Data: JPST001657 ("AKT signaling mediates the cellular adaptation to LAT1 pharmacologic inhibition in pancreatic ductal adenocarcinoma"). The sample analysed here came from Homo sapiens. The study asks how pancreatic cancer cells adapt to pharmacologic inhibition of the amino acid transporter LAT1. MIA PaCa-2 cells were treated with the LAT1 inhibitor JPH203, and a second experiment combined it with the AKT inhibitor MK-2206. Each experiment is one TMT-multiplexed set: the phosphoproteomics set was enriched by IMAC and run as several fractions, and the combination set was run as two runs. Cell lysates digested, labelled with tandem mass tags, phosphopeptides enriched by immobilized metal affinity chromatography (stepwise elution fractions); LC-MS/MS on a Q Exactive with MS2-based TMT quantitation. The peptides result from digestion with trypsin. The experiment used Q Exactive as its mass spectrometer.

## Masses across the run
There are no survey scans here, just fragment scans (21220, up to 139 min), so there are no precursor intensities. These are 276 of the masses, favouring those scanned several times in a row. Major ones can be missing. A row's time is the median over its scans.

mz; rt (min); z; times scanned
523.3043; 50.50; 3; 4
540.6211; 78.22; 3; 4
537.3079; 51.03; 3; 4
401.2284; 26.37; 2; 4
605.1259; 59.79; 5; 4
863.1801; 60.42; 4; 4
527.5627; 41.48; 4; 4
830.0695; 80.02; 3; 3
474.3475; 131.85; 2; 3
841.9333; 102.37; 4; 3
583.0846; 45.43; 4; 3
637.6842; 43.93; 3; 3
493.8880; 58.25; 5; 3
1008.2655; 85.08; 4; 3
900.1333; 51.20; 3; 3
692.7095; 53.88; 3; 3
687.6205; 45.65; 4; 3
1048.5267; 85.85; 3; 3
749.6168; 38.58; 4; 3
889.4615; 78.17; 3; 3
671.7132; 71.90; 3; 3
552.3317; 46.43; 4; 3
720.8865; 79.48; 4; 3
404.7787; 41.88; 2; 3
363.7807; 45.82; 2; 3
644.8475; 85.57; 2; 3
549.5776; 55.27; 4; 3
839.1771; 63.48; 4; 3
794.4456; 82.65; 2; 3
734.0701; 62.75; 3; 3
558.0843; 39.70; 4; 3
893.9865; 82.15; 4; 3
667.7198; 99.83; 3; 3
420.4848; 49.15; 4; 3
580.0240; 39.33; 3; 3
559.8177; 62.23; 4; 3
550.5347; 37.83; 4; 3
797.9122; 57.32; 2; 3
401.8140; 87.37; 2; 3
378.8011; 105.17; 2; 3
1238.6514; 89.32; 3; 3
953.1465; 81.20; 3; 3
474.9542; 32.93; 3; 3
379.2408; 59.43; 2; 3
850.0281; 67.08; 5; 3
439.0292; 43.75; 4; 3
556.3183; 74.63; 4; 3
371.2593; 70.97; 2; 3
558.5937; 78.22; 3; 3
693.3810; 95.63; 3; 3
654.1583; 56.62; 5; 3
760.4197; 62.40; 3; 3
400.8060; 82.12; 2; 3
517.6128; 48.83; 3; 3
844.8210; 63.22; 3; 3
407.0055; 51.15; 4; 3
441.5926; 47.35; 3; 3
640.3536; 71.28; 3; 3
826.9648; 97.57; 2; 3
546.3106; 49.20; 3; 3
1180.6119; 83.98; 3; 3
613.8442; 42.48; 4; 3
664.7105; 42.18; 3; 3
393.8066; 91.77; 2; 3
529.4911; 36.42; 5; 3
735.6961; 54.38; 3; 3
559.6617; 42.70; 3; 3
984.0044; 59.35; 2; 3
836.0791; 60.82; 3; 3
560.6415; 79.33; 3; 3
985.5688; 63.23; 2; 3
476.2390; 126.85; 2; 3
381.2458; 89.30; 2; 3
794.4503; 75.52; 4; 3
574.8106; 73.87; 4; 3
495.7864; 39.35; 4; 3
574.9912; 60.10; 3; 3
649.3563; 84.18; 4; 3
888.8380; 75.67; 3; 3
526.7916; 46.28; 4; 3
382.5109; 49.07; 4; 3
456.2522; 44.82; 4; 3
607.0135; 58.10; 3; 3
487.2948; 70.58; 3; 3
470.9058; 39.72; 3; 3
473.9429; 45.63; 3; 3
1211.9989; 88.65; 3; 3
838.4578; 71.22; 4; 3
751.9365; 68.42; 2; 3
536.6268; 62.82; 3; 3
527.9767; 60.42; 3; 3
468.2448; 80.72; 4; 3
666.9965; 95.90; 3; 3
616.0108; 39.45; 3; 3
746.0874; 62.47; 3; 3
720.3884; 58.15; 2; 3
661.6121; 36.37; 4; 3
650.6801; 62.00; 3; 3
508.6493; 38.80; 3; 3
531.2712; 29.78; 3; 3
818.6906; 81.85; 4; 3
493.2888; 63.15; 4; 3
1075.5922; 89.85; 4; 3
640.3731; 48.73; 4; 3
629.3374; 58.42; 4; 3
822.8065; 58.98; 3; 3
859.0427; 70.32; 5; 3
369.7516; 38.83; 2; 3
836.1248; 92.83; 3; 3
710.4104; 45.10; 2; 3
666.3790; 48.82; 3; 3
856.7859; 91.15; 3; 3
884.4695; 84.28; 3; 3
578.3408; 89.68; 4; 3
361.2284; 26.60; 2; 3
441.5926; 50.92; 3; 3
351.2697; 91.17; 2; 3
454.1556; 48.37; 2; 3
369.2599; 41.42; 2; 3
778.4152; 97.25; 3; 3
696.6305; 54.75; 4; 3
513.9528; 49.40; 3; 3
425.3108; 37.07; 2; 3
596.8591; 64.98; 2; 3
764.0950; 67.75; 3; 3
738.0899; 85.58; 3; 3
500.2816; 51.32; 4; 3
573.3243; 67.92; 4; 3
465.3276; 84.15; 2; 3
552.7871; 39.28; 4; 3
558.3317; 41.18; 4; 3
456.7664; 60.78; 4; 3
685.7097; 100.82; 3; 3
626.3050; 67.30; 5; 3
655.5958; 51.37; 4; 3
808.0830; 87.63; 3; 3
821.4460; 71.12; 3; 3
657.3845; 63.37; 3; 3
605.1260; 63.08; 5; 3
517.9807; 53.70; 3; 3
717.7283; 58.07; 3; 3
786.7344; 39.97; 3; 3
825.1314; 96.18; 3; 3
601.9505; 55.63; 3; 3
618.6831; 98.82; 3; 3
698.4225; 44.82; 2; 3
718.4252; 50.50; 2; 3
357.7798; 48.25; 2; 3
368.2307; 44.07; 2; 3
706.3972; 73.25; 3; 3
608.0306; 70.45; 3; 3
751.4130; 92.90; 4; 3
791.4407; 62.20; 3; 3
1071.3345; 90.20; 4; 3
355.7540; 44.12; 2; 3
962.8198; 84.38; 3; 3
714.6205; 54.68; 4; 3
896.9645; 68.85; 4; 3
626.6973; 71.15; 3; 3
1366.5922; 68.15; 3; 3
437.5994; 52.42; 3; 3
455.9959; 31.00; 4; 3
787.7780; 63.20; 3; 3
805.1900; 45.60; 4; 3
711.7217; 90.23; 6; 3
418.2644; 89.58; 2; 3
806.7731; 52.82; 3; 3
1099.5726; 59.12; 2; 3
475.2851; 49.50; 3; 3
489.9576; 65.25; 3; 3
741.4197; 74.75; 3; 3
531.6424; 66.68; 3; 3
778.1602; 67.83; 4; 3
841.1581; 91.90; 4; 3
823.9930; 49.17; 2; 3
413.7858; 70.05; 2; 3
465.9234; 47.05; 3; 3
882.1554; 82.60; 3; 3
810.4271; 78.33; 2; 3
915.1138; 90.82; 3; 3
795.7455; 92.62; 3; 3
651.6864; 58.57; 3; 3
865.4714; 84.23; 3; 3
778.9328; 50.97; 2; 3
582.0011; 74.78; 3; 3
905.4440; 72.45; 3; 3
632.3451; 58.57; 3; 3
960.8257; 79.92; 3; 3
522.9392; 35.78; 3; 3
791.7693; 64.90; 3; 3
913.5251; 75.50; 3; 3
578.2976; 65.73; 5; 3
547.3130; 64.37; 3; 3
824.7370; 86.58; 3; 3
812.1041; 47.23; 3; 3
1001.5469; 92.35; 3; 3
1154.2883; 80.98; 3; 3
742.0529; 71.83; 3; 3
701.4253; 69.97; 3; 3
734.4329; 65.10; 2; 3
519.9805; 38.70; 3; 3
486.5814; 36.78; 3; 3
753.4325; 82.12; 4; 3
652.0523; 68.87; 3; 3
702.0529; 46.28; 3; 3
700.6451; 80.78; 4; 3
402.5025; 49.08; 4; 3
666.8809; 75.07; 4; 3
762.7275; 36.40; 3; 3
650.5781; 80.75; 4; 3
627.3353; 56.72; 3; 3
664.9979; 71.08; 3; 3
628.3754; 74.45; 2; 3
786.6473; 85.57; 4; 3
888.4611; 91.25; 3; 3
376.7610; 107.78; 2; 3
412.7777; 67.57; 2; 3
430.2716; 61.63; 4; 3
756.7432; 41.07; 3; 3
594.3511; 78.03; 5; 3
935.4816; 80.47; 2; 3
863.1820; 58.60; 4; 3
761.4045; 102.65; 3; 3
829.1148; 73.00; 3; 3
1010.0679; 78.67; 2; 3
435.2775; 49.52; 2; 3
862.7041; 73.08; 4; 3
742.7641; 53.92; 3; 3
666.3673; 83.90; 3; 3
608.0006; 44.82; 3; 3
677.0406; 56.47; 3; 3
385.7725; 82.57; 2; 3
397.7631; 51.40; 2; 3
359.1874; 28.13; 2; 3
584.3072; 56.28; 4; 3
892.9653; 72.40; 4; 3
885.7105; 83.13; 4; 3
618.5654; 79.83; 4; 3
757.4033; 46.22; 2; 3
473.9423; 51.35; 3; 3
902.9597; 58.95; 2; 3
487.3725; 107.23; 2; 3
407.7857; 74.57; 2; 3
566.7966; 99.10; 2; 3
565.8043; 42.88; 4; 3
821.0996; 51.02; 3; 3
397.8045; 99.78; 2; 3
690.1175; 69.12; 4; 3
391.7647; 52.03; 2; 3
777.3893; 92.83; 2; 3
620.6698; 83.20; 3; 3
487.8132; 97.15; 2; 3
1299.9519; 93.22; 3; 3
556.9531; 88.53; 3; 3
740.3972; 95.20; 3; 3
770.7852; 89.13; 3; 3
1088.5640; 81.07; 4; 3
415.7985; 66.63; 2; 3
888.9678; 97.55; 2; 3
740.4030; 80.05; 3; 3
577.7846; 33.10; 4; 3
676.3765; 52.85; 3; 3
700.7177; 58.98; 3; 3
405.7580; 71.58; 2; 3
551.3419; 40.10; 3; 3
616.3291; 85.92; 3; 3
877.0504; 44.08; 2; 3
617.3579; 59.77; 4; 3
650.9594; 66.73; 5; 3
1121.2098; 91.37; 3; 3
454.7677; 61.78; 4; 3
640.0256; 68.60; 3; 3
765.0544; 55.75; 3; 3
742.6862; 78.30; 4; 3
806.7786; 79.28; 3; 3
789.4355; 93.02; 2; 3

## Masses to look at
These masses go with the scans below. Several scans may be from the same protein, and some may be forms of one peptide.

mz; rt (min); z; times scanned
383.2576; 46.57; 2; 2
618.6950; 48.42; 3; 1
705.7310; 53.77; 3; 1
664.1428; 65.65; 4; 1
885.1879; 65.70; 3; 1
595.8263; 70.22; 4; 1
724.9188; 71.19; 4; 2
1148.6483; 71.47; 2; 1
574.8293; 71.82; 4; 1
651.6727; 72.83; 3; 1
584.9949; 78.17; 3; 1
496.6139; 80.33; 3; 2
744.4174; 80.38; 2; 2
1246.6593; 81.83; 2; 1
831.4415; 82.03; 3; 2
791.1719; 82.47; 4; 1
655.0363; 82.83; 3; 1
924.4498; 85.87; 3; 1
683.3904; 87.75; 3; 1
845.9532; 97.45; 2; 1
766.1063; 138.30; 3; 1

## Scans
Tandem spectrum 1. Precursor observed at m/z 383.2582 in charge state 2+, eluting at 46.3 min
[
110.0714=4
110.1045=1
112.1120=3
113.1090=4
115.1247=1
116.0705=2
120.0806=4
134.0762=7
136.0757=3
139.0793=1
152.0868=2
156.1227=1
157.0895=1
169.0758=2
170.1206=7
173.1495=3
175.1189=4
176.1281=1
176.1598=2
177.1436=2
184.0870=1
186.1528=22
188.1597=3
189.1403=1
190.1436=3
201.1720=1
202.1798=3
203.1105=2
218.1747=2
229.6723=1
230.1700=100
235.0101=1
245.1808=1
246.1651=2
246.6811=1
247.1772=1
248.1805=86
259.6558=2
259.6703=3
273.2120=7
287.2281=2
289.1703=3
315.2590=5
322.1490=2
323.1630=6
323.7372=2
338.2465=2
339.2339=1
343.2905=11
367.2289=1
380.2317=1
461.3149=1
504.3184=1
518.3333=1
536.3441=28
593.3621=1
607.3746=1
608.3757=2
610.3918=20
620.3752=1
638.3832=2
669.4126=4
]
Putative peptide: no reliable match

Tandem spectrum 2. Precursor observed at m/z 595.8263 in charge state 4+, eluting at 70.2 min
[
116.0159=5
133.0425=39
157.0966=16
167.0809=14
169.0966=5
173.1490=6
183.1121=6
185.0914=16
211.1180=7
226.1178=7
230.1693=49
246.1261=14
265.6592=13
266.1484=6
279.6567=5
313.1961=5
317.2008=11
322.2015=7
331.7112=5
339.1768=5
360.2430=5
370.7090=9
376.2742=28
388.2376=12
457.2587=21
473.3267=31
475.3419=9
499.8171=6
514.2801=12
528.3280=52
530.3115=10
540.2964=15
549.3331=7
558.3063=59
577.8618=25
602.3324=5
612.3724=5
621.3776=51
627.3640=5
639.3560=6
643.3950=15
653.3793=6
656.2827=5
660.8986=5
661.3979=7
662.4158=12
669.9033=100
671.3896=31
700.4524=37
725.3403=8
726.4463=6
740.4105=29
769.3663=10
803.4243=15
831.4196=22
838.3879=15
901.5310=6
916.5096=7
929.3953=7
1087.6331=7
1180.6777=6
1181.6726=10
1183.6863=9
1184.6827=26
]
Putative peptide: (tmt)-SAS(ph)TLC(cam)LPSVGAARPQVK(tmt) (prob. 90%) / (tmt)-SAST(ph)LC(cam)LPSVGAARPQVK(tmt) (prob. 5%)
The site of the modification is ambiguous.
Ion assignments under the best match: y1 376.2742, y2 475.3419, y4 700.4524, y7^2+ 499.8171, y8^2+ 528.3280, y9^2+ 577.8618, y10^2+ 621.3776, y11^2+ 669.9033, y12^2+ 726.4463, b1 317.2008, b2 388.2376, b4 656.2827, b5 769.3663, b6 929.3953, y10-18^2+ 612.3724, y11-18^2+ 660.8986, b3-98 457.2587, b4-98 558.3063, b5-98 671.3896, b6-98 831.4196, a2 360.2430, int. VG 157.0966, int. PS-18 167.0809, int. PS 185.0914, int. PQ 226.1178, Imm-C(cam) 133.0425, cleaved tag 230.1693, y11-18^2+ M+1 661.3979

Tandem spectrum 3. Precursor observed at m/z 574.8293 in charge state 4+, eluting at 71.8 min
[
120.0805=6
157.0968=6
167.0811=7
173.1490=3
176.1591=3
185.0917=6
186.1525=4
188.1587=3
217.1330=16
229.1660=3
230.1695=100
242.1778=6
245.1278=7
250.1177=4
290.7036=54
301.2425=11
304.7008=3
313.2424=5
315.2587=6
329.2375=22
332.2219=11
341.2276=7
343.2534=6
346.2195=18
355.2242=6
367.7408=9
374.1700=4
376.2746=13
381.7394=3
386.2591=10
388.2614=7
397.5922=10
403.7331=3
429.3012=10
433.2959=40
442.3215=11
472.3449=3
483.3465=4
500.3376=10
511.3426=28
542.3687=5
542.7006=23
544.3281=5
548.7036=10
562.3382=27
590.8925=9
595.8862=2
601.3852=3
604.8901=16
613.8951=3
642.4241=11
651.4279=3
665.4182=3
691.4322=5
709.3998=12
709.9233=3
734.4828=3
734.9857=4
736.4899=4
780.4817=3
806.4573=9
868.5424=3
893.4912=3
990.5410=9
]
Putative peptide: (tmt)-VLS(ph)PTAAK(tmt)PSPFEGK(tmt) (prob. 98%)
Ion assignments: y1 376.2746, y2 433.2959, y3 562.3382, y4 709.3998, y5 806.4573, y5^2+ 403.7331, y6 893.4912, y7 990.5410, y9^2+ 709.9233, b1 329.2375, b2 442.3215, y3-18 544.3281, b3-98 511.3426, b6-98 780.4817, b8-98^2+ 604.8901, a1 301.2425, int. PFE 374.1700, int. AAK(tmt) 500.3376, int. TAAK(tmt) 601.3852, Imm-F 120.0805, cleaved tag 230.1695

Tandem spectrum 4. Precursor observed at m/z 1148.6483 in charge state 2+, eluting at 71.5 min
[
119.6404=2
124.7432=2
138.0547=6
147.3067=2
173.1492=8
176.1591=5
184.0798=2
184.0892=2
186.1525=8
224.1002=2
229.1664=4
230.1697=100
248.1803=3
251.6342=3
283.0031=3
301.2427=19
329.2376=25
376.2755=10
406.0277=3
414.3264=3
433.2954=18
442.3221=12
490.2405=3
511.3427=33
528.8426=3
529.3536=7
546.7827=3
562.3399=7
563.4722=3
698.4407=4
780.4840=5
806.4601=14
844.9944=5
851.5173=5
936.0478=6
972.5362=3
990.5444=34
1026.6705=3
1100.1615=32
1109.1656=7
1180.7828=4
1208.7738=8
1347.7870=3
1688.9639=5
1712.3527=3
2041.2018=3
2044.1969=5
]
Same neutral mass as scan 3, at another charge and at about the same time. A modification may sit on another residue here, which would move the fragments between the two sites. The peaks in common include that scan's b1, b2, y1, y2, y3, y5 and y7.
Putative peptide: (tmt)-VLSPT(ph)AAK(tmt)PSPFEGK(tmt) (prob. 55%) / (tmt)-VLS(ph)PTAAK(tmt)PSPFEGK(tmt) (prob. 40%)
The site of the modification is ambiguous.
Ion assignments under the best match: y1 376.2755, y2 433.2954, y3 562.3399, y5 806.4601, y7 990.5444, b1 329.2376, b2 442.3221, b3 529.3536, y7-18 972.5362, b3-18 511.3427, b6-98 780.4840, b7-98 851.5173, b8-98 1208.7738, a1 301.2427, a2 414.3264, cleaved tag 230.1697

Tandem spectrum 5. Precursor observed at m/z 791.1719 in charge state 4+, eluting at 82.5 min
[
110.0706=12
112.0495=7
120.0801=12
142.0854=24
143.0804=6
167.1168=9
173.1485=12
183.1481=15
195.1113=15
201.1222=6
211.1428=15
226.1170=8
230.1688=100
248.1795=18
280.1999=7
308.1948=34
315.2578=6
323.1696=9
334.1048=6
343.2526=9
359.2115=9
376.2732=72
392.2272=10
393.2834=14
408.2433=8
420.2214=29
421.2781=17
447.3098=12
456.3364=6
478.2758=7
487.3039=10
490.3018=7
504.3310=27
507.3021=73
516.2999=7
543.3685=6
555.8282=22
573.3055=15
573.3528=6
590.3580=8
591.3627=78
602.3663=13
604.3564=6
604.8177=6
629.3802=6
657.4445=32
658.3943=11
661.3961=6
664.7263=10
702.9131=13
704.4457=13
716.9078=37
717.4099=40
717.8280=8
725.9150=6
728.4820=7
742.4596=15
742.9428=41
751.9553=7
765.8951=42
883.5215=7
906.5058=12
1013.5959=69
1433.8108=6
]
Putative peptide: (tmt)-EVDK(tmt)T(ph)PPPQPPLISSMDSISQK(tmt) (prob. 99%)
Ion assignments: y1 376.2732, y2 504.3310, y3 591.3627, y4 704.4457, y6 906.5058, b1 359.2115, b3 573.3055, b6^2+ 604.8177, b9^2+ 765.8951, y2-17 487.3039, y3-18 573.3528, b5-98 1013.5959, b5-98^2+ 507.3021, b6-98^2+ 555.8282, b7-98^2+ 604.3564, b9-98^2+ 716.9078, int. PP-28 167.1168, int. PL-28 183.1481, int. PP 195.1113, int. IS 201.1222, int. PL 211.1428, int. PQ 226.1170, int. PPL 308.1948, int. PPQ 323.1696, int. SMD 334.1048, int. PPPQ 420.2214, int. PPLI 421.2781, cleaved tag 230.1688, b9-98^2+ M+1 717.4099

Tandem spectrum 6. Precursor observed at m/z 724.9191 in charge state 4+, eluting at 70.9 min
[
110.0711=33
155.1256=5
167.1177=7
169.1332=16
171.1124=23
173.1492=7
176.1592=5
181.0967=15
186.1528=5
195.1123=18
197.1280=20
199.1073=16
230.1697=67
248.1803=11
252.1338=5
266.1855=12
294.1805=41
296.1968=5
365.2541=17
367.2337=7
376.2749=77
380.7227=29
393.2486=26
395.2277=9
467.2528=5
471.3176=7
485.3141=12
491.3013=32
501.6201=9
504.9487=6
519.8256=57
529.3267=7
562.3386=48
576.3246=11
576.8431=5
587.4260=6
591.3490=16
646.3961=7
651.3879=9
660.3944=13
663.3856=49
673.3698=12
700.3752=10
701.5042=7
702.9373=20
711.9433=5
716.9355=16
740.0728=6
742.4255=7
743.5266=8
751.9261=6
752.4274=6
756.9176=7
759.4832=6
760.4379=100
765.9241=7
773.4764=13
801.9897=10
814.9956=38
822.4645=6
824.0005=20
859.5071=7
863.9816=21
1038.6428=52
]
Putative peptide: (tmt)-K(tmt)RPES(ph)PPSILTPPVVPTADK(tmt) (prob. 99%)
Ion assignments: y1 376.2749, y2 491.3013, y3 562.3386, y4 663.3856, y5 760.4379, y5^2+ 380.7227, y6 859.5071, y9^2+ 576.8431, b1 587.4260, b2 743.5266, b4^2+ 485.3141, b9^2+ 765.9241, b10^2+ 822.4645, y5-18 742.4255, b5-98 1038.6428, b5-98^2+ 519.8256, b8-98^2+ 660.3944, b8-18^2+ 700.3752, b9-98^2+ 716.9355, b9-18^2+ 756.9176, b10-98^2+ 773.4764, b11-98^2+ 824.0005, b11-18^2+ 863.9816, int. PP-28 167.1177, int. PV-28 169.1332, int. TP-28 171.1124, int. TP-18 181.0967, int. PP 195.1123, int. PV 197.1280, int. TP 199.1073, int. PPV 294.1805, int. PVV 296.1968, int. PPVV 393.2486, int. PPSI 395.2277, int. PPVVPT 591.3490, cleaved tag 230.1697

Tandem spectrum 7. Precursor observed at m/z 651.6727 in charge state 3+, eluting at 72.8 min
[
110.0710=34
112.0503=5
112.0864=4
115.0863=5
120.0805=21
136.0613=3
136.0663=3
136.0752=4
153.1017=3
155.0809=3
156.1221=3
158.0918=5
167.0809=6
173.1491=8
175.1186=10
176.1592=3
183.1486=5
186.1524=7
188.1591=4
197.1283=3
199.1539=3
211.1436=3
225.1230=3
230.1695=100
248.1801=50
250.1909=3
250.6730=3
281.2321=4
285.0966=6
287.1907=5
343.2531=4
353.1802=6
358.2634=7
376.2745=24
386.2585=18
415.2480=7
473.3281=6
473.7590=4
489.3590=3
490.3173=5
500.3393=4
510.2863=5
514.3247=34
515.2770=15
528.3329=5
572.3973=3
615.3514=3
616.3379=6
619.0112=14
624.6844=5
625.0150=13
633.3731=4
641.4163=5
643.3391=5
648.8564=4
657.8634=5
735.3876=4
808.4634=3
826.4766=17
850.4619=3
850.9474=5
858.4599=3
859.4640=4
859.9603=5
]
Putative peptide: (tmt)-GVPC(cam)FRT(ph)PLGPLSSR (prob. 99%)
Ion assignments: y1 175.1186, y6 616.3379, y8 826.4766, b1 287.1907, b2 386.2585, b4 643.3391, b6^2+ 473.7590, y1-17 158.0918, y8-18 808.4634, y13-98^2+ 735.3876, b7-98^2+ 515.2770, b10-98^2+ 648.8564, a2 358.2634, precursor-98^3+ 619.0112, Imm-R-17 112.0864, Imm-F 120.0805, cleaved tag 230.1695

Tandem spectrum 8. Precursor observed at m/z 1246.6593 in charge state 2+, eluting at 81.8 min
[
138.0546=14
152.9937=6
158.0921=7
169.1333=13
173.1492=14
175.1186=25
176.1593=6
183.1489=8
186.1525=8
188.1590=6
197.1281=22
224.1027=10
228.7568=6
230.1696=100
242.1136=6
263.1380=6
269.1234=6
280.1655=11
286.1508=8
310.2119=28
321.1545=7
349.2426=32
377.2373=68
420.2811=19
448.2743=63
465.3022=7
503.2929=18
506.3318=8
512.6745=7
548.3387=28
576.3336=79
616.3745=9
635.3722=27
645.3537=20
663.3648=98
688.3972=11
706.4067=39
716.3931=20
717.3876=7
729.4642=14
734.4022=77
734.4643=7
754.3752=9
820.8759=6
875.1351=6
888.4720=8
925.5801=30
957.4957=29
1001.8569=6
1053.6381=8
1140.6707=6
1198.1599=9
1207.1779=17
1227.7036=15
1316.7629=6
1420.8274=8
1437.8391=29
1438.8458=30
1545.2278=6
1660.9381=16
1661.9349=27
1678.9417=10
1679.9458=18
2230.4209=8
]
Putative peptide: (tmt)-FAQSAPGS(ph)PLSSQPVLITVQR (prob. 99%)
Ion assignments: y1 175.1186, y4 503.2929, y5 616.3745, y6 729.4642, y8 925.5801, y9 1053.6381, y10 1140.6707, y11 1227.7036, y13 1437.8391, b1 377.2373, b2 448.2743, b3 576.3336, b4 663.3648, b5 734.4022, b7 888.4720, y1-17 158.0921, y2-17 286.1508, y16-98 1660.9381, b4-18 645.3537, b5-18 716.3931, b8-98 957.4957, a1 349.2426, a2 420.2811, a3 548.3387, a4 635.3722, a5 706.4067, int. PV-28 169.1333, int. PV 197.1281, int. PVL 310.2119, cleaved tag 230.1696, y13 M+1 1438.8458, y16-98 M+1 1661.9349

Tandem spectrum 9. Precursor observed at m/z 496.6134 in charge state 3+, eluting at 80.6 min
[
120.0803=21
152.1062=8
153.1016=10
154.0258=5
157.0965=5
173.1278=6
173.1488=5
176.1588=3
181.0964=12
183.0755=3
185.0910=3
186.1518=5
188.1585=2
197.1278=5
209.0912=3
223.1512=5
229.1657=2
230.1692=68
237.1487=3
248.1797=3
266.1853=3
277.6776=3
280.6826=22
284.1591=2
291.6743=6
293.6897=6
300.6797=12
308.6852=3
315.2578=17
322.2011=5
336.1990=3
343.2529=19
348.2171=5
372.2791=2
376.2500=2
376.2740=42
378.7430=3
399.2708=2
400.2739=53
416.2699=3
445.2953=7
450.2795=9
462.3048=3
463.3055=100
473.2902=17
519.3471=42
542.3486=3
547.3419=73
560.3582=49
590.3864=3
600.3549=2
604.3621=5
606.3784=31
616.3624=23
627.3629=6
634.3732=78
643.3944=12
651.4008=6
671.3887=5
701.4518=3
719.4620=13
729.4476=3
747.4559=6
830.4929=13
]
Putative peptide: (tmt)-LGFSLT(ph)PSK(tmt) (prob. 99%)
Ion assignments: y1 376.2740, y2 463.3055, y3 560.3582, y3^2+ 280.6826, b1 343.2529, b2 400.2739, b3 547.3419, b4 634.3732, b5 747.4559, y2-18 445.2953, y2-18^2+ 223.1512, y3-18 542.3486, y4-98 643.3944, y4-98^2+ 322.2011, y5-98^2+ 378.7430, b4-18 616.3624, b5-18 729.4476, b6-98 830.4929, a1 315.2578, a2 372.2791, a3 519.3471, a4 606.3784, a5 719.4620, int. PS-28 157.0965, int. PS 185.0910, Imm-F 120.0803, cleaved tag 230.1692

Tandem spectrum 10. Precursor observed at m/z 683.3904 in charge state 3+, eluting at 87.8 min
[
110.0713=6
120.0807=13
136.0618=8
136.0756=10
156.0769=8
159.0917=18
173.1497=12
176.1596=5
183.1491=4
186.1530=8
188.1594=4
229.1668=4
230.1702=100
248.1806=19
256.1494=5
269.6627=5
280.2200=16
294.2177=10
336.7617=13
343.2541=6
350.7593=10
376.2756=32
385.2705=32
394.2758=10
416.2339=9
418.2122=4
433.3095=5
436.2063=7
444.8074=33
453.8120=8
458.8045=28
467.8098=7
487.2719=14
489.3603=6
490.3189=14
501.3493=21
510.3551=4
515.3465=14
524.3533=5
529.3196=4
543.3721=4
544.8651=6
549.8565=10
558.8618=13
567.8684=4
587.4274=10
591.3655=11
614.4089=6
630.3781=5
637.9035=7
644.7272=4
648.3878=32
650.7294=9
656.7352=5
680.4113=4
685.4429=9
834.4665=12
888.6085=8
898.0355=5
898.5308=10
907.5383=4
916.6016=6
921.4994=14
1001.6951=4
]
Putative peptide: (tmt)-K(tmt)LS(ph)FLSWGTNK(tmt) (prob. 95%)
Ion assignments: y1 376.2756, y2 490.3189, y3 591.3655, y4 648.3878, y5 834.4665, y6 921.4994, b1 587.4274, b1^2+ 294.2177, b2^2+ 350.7593, y4-18 630.3781, b3-98^2+ 385.2705, b4-98 916.6016, b4-98^2+ 458.8045, b5-98^2+ 515.3465, b6-98^2+ 558.8618, b8-98^2+ 680.4113, precursor-98^3+ 650.7294, Imm-F 120.0807, Imm-W 159.0917, cleaved tag 230.1702

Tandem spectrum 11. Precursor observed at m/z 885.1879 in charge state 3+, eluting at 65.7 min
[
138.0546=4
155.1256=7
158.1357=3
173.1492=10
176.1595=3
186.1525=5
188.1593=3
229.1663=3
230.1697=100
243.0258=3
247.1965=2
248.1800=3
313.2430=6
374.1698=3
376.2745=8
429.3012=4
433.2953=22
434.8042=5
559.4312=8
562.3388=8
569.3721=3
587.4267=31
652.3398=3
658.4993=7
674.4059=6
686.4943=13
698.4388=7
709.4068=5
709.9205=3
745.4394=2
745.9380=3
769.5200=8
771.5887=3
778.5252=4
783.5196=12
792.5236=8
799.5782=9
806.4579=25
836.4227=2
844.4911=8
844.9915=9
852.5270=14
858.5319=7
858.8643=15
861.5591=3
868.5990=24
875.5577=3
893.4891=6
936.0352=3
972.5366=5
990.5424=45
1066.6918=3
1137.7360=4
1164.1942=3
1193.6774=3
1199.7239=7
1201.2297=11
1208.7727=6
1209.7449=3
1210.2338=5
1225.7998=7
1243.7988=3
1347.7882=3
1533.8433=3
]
Compared with scan 3, the neutral mass is about 357.25 Da heavier. Recurring here: that scan's y1, y2, y3, y4, y5, y6, y7 and y9^2+. Moved by the same mass: that scan's b1 to 686.4943 (b2 here), b2 to 799.5782 (b3 here).
Putative peptide: (tmt)-K(tmt)VLS(ph)PTAAK(tmt)PSPFEGK(tmt) (prob. 99%)
Ion assignments: y1 376.2745, y2 433.2953, y3 562.3388, y4 709.4068, y5 806.4579, y6 893.4891, y7 990.5424, y8 1347.7882, y8^2+ 674.4059, y9^2+ 709.9205, y10^2+ 745.4394, y12^2+ 844.4911, b1 587.4267, b2 686.4943, b3 799.5782, y7-18 972.5366, b4-98 868.5990, b4-98^2+ 434.8042, b6-98 1066.6918, b7-98 1137.7360, b7-98^2+ 569.3721, b8-98 1208.7727, b9-98^2+ 783.5196, b11-98^2+ 875.5577, a1 559.4312, a2 658.4993, a3 771.5887, precursor-98^3+ 852.5270, int. PFE 374.1698, int. AK(tmt) 429.3012, int. PTAAK(tmt) 698.4388, cleaved tag 230.1697, y10^2+ M+1 745.9380, y12^2+ M+1 844.9915

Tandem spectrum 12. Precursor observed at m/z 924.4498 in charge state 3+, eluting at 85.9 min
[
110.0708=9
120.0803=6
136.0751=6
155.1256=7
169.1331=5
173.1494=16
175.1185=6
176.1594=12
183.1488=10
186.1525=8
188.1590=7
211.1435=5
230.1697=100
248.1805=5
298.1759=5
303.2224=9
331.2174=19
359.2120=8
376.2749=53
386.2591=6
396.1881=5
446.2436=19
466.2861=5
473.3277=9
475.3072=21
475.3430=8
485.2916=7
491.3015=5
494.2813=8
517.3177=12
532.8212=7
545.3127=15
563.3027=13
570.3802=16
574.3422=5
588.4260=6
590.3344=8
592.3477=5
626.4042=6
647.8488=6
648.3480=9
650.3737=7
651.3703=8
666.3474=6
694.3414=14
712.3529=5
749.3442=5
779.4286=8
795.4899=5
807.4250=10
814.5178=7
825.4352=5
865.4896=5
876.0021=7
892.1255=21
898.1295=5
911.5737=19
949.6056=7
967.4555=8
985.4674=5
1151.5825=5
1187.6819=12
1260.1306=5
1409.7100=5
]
Putative peptide: (tmt)-TYS(ph)MIC(cam)LAIDDDDK(tmt)TDK(tmt) (prob. 90%)
Ion assignments: y1 376.2749, y2 491.3015, y3 592.3477, y4 949.6056, y4^2+ 475.3072, y5^2+ 532.8212, y6^2+ 590.3344, y7^2+ 647.8488, y8 1409.7100, b1 331.2174, b2 494.2813, y3-18 574.3422, b3-98 563.3027, b4-98 694.3414, b5-98 807.4250, b6-98 967.4555, b8-98 1151.5825, a1 303.2224, a2 466.2861, Imm-Y 136.0751, cleaved tag 230.1697, y7^2+ M+1 648.3480

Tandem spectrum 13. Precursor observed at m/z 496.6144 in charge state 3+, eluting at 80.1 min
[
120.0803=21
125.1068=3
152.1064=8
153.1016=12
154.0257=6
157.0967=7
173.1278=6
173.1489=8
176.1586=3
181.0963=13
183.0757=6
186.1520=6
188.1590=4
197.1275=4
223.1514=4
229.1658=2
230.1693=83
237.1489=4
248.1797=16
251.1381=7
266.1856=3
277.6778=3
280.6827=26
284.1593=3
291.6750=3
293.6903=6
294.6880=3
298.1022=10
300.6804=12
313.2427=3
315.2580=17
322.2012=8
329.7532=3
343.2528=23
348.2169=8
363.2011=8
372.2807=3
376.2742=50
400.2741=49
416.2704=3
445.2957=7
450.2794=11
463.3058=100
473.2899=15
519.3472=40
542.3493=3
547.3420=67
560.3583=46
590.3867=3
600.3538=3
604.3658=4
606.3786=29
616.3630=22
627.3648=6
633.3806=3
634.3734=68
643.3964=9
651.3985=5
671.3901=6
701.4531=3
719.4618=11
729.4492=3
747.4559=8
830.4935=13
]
Same precursor as scan 9. Shared peaks include scan 9's b2, b3, b4, b5, y1, y2, y3 and y3^2+.
Putative peptide: (tmt)-LGFSLT(ph)PSK(tmt) (prob. 99%)
Ion assignments: y1 376.2742, y2 463.3058, y3 560.3583, y3^2+ 280.6827, b1 343.2528, b2 400.2741, b3 547.3420, b4 634.3734, b5 747.4559, y2-18 445.2957, y2-18^2+ 223.1514, y3-18 542.3493, y4-98 643.3964, y4-98^2+ 322.2012, b4-18 616.3630, b5-18 729.4492, b6-98 830.4935, a1 315.2580, a2 372.2807, a3 519.3472, a4 606.3786, a5 719.4618, Imm-F 120.0803, cleaved tag 230.1693

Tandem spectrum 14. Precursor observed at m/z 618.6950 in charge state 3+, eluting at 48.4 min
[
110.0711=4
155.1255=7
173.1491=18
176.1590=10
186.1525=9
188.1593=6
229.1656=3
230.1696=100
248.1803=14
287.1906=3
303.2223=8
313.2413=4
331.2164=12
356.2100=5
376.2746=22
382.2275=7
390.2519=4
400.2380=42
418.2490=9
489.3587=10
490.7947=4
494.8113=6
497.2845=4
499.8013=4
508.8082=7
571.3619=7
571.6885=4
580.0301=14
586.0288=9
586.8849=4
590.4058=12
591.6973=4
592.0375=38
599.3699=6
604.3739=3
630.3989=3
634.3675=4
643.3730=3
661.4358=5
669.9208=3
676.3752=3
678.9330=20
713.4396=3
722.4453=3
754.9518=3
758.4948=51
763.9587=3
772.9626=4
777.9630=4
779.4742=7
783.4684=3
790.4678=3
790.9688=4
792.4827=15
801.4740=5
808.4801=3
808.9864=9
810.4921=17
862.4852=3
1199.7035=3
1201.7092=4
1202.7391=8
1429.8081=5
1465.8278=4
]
Putative peptide: (tmt)-TS(ph)PSGK(tmt)PATLK(tmt) (prob. 90%) / (tmt)-TSPS(ph)GK(tmt)PATLK(tmt) (prob. 10%)
The site of the modification is ambiguous.
Ion assignments under the best match: y1 376.2746, y2 489.3587, y3 590.4058, y4 661.4358, y5 758.4948, y7^2+ 586.8849, y9^2+ 678.9330, b1 331.2164, y3-17^2+ 287.1906, y9-18^2+ 669.9208, y10-98^2+ 713.4396, b2-98 400.2380, b6-98^2+ 499.8013, b9-98^2+ 634.3675, a1 303.2223, precursor-98^3+ 586.0288, int. PSGK(tmt) 599.3699, cleaved tag 230.1696

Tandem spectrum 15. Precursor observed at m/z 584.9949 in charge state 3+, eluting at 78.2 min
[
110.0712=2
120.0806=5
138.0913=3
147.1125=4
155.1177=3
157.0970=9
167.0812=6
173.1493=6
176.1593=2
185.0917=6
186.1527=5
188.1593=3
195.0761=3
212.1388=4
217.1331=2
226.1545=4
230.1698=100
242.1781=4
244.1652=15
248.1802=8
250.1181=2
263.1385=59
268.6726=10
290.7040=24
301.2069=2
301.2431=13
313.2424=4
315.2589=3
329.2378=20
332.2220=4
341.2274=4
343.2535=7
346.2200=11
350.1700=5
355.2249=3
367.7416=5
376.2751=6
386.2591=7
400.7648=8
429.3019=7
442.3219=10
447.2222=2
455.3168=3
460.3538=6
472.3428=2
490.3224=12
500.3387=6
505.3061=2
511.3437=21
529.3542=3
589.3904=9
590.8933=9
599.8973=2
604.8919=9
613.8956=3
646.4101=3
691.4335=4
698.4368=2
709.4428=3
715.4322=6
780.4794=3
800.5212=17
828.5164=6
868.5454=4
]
Against scan 3, this peptide measures about 543.33 Da lighter. Recurring here: that scan's b1 and b2. Shifted by that mass: that scan's y5 to 263.1385 (y2 here), y6 to 350.1700 (y3 here), y7 to 447.2222 (y4 here).
Putative peptide: (tmt)-VLS(ph)PTAAK(tmt)PSPF (prob. 50%) / (tmt)-VLSPT(ph)AAK(tmt)PSPF (prob. 45%)
The site of the modification is ambiguous.
Ion assignments under the best match: y2 263.1385, y3 350.1700, y4 447.2222, b1 329.2378, b2 442.3219, b3-98 511.3437, b5-98 709.4428, b6-98 780.4794, b8-98^2+ 604.8919, a1 301.2431, int. AAK(tmt) 500.3387, int. PTAAK(tmt) 698.4368, Imm-F 120.0806, cleaved tag 230.1698

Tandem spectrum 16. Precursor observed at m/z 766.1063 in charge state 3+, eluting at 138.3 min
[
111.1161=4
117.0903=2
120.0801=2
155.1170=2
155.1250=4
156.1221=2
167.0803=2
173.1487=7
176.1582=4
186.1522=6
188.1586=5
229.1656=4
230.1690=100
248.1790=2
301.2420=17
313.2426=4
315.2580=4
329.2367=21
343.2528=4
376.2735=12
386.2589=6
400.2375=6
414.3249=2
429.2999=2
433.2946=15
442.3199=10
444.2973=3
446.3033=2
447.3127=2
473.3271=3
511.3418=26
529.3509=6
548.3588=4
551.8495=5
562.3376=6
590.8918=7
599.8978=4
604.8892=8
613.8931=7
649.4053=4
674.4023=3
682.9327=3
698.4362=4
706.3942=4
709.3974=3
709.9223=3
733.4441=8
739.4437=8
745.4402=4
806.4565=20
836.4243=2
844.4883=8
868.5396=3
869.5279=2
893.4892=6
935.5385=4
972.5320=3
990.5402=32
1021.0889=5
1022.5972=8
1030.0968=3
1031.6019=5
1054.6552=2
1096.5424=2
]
The same neutral mass as scan 3, at another charge, but 66 min later. The peaks in common include that scan's y1, y2, y3, y4, y5, y6, y7 and y9^2+.
Putative peptide: (tmt)-VLS(ph)PTAAK(tmt)PSPFEGK(tmt) (prob. 80%) / (tmt)-VLSPT(ph)AAK(tmt)PSPFEGK(tmt) (prob. 10%)
The site of the modification is ambiguous.
Ion assignments under the best match: y1 376.2735, y2 433.2946, y3 562.3376, y4 709.3974, y5 806.4565, y6 893.4892, y7 990.5402, y8^2+ 674.4023, y9^2+ 709.9223, y10^2+ 745.4402, y12^2+ 844.4883, b1 329.2367, b2 442.3199, y7-18 972.5320, y14-98^2+ 935.5385, b3-98 511.3418, b8-98^2+ 604.8892, a1 301.2420, a2 414.3249, precursor-98^3+ 733.4441, int. AK(tmt) 429.2999, int. PTAAK(tmt) 698.4362, Imm-F 120.0801, cleaved tag 230.1690

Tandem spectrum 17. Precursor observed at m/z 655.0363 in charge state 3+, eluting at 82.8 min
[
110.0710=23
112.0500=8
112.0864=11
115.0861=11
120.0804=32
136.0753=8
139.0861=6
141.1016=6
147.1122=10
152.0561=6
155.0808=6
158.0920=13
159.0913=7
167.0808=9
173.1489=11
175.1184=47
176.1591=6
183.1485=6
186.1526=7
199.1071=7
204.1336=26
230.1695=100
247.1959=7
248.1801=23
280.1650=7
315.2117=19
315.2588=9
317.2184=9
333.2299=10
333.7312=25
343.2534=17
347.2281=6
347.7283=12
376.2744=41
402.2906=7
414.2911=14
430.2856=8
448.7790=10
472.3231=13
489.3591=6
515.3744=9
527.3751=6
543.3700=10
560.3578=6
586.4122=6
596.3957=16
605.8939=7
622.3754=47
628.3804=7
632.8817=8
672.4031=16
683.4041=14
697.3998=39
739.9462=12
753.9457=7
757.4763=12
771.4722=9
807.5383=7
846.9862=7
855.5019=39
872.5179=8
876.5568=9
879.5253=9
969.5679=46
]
Putative peptide: unassigned

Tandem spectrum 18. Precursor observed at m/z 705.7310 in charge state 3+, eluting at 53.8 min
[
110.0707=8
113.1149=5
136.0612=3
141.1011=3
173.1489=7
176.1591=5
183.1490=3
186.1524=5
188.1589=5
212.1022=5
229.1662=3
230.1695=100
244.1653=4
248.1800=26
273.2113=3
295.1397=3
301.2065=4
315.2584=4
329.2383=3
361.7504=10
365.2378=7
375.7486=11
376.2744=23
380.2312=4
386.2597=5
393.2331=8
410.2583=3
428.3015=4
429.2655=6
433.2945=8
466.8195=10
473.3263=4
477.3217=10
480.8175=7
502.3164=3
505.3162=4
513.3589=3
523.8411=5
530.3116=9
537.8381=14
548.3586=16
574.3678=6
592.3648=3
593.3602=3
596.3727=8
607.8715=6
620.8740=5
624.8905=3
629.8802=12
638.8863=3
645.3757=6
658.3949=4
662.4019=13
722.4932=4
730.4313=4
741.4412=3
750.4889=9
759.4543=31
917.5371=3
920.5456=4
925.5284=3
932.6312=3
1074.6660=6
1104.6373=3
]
Putative peptide: (tmt)-YK(tmt)PLNTT(ph)PNATK(tmt) (prob. 75%) / (tmt)-YK(tmt)PLNT(ph)TPNATK(tmt) (prob. 25%)
The site of the modification is ambiguous.
Ion assignments under the best match: y1 376.2744, y2 477.3217, y3 548.3586, y4 662.4019, y5 759.4543, y5^2+ 380.2312, b1 393.2331, b2 750.4889, b2^2+ 375.7486, b4^2+ 480.8175, b5 1074.6660, b5^2+ 537.8381, y4-17 645.3757, y5-18 741.4412, b7-98^2+ 629.8802, a1 365.2378, a2 722.4932, cleaved tag 230.1695

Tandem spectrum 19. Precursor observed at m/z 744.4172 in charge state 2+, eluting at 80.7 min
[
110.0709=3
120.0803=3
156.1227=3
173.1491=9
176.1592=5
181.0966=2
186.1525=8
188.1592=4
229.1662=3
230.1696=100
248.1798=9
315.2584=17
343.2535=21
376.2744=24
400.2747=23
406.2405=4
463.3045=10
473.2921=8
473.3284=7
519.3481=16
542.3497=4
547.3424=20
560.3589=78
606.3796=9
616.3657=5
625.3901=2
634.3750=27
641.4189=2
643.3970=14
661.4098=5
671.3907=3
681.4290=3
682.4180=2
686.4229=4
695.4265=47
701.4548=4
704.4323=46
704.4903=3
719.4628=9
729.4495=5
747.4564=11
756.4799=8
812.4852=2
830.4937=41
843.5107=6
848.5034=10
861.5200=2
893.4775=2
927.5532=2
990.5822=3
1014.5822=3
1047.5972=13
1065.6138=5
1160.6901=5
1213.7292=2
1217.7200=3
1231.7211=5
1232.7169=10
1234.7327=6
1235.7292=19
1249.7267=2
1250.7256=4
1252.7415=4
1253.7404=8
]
Same neutral mass as scan 9, in a different charge state and at about the same time. Shared peaks include scan 9's b1, b2, b3, b4, b5, y1, y2 and y3.
Putative peptide: (tmt)-LGFSLT(ph)PSK(tmt) (prob. 99%)
Ion assignments: y1 376.2744, y2 463.3045, y3 560.3589, b1 343.2535, b2 400.2747, b3 547.3424, b4 634.3750, b5 747.4564, y3-18 542.3497, y4-98 643.3970, y5-98 756.4799, y6-98 843.5107, y7-98 990.5822, y8-98 1047.5972, b4-18 616.3657, b5-18 729.4495, b6-98 830.4937, b7-98 927.5532, b8-98 1014.5822, a1 315.2584, a3 519.3481, a4 606.3796, a5 719.4628, precursor-98^2+ 695.4265, Imm-F 120.0803, cleaved tag 230.1696

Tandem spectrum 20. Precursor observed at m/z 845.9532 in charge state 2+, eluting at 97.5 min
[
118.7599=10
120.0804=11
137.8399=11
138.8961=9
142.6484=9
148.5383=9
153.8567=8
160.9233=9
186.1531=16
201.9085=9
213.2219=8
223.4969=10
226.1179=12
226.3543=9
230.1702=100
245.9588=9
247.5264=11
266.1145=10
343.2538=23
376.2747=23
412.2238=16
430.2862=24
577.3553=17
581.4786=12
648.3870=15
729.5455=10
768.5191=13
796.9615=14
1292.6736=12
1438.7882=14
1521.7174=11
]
Putative peptide: (tmt)-LSFLS(ph)WGTNK(tmt) (prob. 98%)
Ion assignments: y1 376.2747, y4 648.3870, b1 343.2538, b2 430.2862, b3 577.3553, precursor-98^2+ 796.9615, Imm-F 120.0804, cleaved tag 230.1702

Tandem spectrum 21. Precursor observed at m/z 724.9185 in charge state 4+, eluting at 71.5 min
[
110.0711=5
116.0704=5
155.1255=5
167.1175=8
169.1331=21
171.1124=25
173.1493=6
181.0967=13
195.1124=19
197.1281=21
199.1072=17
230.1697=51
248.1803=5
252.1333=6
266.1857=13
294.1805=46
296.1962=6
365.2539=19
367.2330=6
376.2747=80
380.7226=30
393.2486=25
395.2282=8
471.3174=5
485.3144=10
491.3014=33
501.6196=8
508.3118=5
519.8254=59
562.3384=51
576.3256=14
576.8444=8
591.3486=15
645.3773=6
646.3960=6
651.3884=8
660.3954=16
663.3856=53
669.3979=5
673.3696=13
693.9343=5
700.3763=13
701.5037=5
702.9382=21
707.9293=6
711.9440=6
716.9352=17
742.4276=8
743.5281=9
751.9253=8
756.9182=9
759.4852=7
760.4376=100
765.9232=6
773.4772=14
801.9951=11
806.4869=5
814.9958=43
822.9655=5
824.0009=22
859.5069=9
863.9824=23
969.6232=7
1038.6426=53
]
The same precursor as scan 6. Recurring here: scan 6's y1, y2, y3, y4, y5, y5^2+, y6 and y9^2+.
Putative peptide: (tmt)-K(tmt)RPES(ph)PPSILTPPVVPTADK(tmt) (prob. 99%)
Ion assignments: y1 376.2747, y2 491.3014, y3 562.3384, y4 663.3856, y5 760.4376, y5^2+ 380.7226, y6 859.5069, y9^2+ 576.8444, b2 743.5281, b4 969.6232, b4^2+ 485.3144, b9^2+ 765.9232, y4-18 645.3773, y5-18 742.4276, b5-98 1038.6426, b5-98^2+ 519.8254, b8-98^2+ 660.3954, b8-18^2+ 700.3763, b9-98^2+ 716.9352, b9-18^2+ 756.9182, b10-98^2+ 773.4772, b11-98^2+ 824.0009, b11-18^2+ 863.9824, int. PP-28 167.1175, int. PV-28 169.1331, int. TP-28 171.1124, int. TP-18 181.0967, int. PP 195.1124, int. PV 197.1281, int. TP 199.1072, int. PPV 294.1805, int. PVV 296.1962, int. PPVV 393.2486, int. PPSI 395.2282, int. PPSIL 508.3118, int. PPVVPT 591.3486, cleaved tag 230.1697

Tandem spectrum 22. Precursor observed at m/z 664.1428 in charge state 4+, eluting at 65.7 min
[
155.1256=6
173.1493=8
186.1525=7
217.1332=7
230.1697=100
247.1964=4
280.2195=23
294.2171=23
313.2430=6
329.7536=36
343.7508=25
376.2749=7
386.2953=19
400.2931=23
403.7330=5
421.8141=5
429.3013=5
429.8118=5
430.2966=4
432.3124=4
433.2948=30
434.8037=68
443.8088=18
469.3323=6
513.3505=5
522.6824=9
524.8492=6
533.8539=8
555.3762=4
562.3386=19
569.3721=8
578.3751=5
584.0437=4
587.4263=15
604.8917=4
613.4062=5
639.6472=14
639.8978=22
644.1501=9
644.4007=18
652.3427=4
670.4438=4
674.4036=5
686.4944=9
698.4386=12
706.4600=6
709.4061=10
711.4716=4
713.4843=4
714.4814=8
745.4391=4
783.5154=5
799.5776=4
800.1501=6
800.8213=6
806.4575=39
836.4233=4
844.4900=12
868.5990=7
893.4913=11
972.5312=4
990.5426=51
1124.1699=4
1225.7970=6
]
The same neutral mass as scan 11, in a different charge state and at about the same time. Shared peaks include that scan's y3, y4, y5, y6, y7, y8^2+, y10^2+ and y12^2+.
Putative peptide: (tmt)-K(tmt)VLS(ph)PTAAK(tmt)PSPFEGK(tmt) (prob. 98%)
Ion assignments: y1 376.2749, y2 433.2948, y3 562.3386, y4 709.4061, y5 806.4575, y5^2+ 403.7330, y6 893.4913, y7 990.5426, y8^2+ 674.4036, y10^2+ 745.4391, y12^2+ 844.4900, b1 587.4263, b1^2+ 294.2171, b2 686.4944, b2^2+ 343.7508, b3 799.5776, b3^2+ 400.2931, y7-18 972.5312, b4-98 868.5990, b4-98^2+ 434.8037, b6-98^2+ 533.8539, b7-98^2+ 569.3721, b8-98^2+ 604.8917, b9-98^2+ 783.5154, precursor-98^4+ 639.6472, int. AK(tmt) 429.3013, int. PTAAK(tmt) 698.4386, cleaved tag 230.1697, precursor-98^4+ M+1 639.8978

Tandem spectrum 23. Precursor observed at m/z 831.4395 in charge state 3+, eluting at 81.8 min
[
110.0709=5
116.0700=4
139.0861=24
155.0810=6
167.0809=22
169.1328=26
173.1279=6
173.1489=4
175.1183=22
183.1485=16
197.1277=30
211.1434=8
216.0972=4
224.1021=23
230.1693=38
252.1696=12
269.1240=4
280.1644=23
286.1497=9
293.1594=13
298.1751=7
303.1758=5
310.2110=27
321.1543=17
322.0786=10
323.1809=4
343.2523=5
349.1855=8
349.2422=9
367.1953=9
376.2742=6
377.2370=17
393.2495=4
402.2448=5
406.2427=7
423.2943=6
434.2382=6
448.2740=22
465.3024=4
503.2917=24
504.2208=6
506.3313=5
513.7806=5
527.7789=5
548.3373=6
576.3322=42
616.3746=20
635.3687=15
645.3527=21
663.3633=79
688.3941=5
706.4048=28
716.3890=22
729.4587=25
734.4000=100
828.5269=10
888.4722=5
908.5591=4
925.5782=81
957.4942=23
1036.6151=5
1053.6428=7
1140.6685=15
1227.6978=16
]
Same neutral mass as scan 8, in a different charge state and at about the same time. Shared peaks include that scan's y1, y4, y5, y6, y8, y9, y10 and y11.
Putative peptide: (tmt)-FAQSAPGS(ph)PLSSQPVLITVQR (prob. 99%)
Ion assignments: y1 175.1183, y2 303.1758, y3 402.2448, y4 503.2917, y5 616.3746, y6 729.4587, y7 828.5269, y8 925.5782, y9 1053.6428, y10 1140.6685, y11 1227.6978, b1 377.2370, b2 448.2740, b3 576.3322, b4 663.3633, b5 734.4000, b7 888.4722, y2-17 286.1497, y8-17 908.5591, y9-17 1036.6151, b4-18 645.3527, b5-18 716.3890, b8-98 957.4942, a1 349.2422, a3 548.3373, a4 635.3687, a5 706.4048, int. PG 155.0810, int. PV-28 169.1328, int. PL-28 183.1485, int. PV 197.1277, int. PL 211.1434, int. QS 216.0972, int. PLS-18 280.1644, int. PLS 298.1751, int. PVL 310.2110, int. PGS(ph) 322.0786, int. PVLI 423.2943, cleaved tag 230.1693

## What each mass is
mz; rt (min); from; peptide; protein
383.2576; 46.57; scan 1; unlabelled; -
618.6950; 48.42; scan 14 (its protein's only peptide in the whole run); (tmt)-TS(ph)PSGK(tmt)PATLK(tmt) (site uncertain); APEX1 (rests on one peptide)
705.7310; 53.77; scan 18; (tmt)-YK(tmt)PLNTT(ph)PNATK(tmt) (site uncertain); PPP1R10
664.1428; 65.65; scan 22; (tmt)-K(tmt)VLS(ph)PTAAK(tmt)PSPFEGK(tmt); PPP1R10
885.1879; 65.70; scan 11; (tmt)-K(tmt)VLS(ph)PTAAK(tmt)PSPFEGK(tmt); PPP1R10
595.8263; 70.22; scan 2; (tmt)-SAS(ph)TLC(cam)LPSVGAARPQVK(tmt) (site uncertain); RHPN2 (or a close relative)
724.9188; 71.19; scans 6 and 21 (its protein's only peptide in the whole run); (tmt)-K(tmt)RPES(ph)PPSILTPPVVPTADK(tmt); MLLT6 (rests on one peptide)
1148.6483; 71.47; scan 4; (tmt)-VLSPT(ph)AAK(tmt)PSPFEGK(tmt) (site uncertain); PPP1R10
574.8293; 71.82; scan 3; (tmt)-VLS(ph)PTAAK(tmt)PSPFEGK(tmt); PPP1R10
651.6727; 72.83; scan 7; (tmt)-GVPC(cam)FRT(ph)PLGPLSSR; FOXK2
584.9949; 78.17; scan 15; (tmt)-VLS(ph)PTAAK(tmt)PSPF (site uncertain); PPP1R10
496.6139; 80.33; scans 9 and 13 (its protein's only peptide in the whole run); (tmt)-LGFSLT(ph)PSK(tmt); COIL (rests on one peptide)
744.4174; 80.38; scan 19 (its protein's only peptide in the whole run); (tmt)-LGFSLT(ph)PSK(tmt); COIL (rests on one peptide)
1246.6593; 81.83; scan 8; (tmt)-FAQSAPGS(ph)PLSSQPVLITVQR; FOXK2
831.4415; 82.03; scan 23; (tmt)-FAQSAPGS(ph)PLSSQPVLITVQR; FOXK2
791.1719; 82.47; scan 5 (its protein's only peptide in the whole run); (tmt)-EVDK(tmt)T(ph)PPPQPPLISSMDSISQK(tmt); ANKS1A (rests on one peptide)
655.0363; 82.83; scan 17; unlabelled; -
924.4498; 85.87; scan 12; (tmt)-TYS(ph)MIC(cam)LAIDDDDK(tmt)TDK(tmt); RHPN2
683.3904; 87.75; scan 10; (tmt)-K(tmt)LS(ph)FLSWGTNK(tmt); RHPN2 (or a close relative)
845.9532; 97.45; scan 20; (tmt)-LSFLS(ph)WGTNK(tmt); RHPN2 (or a close relative)
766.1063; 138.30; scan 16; (tmt)-VLS(ph)PTAAK(tmt)PSPFEGK(tmt) (site uncertain); PPP1R10

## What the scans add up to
- Scans 2, 10, 12 and 20: 4 peptides of Rhophilin-2 (RHPN2, Q8IUC4). These scans cover residues 614-630, 637-647 and 652-669 of its 686 residues. 3 of the peptides could also come from a close relative.
- Scans 3, 4, 11, 15, 16, 18 and 22: 4 peptides of Serine/threonine-protein phosphatase 1 regulatory subunit 10 (PPP1R10, Q96QC0). These scans cover residues 263-274 and 310-325 of its 940 residues.
- Scans 7, 8 and 23: 2 peptides of Forkhead box protein K2 (FOXK2, Q01167). These scans cover residues 354-368 and 421-441 of its 660 residues.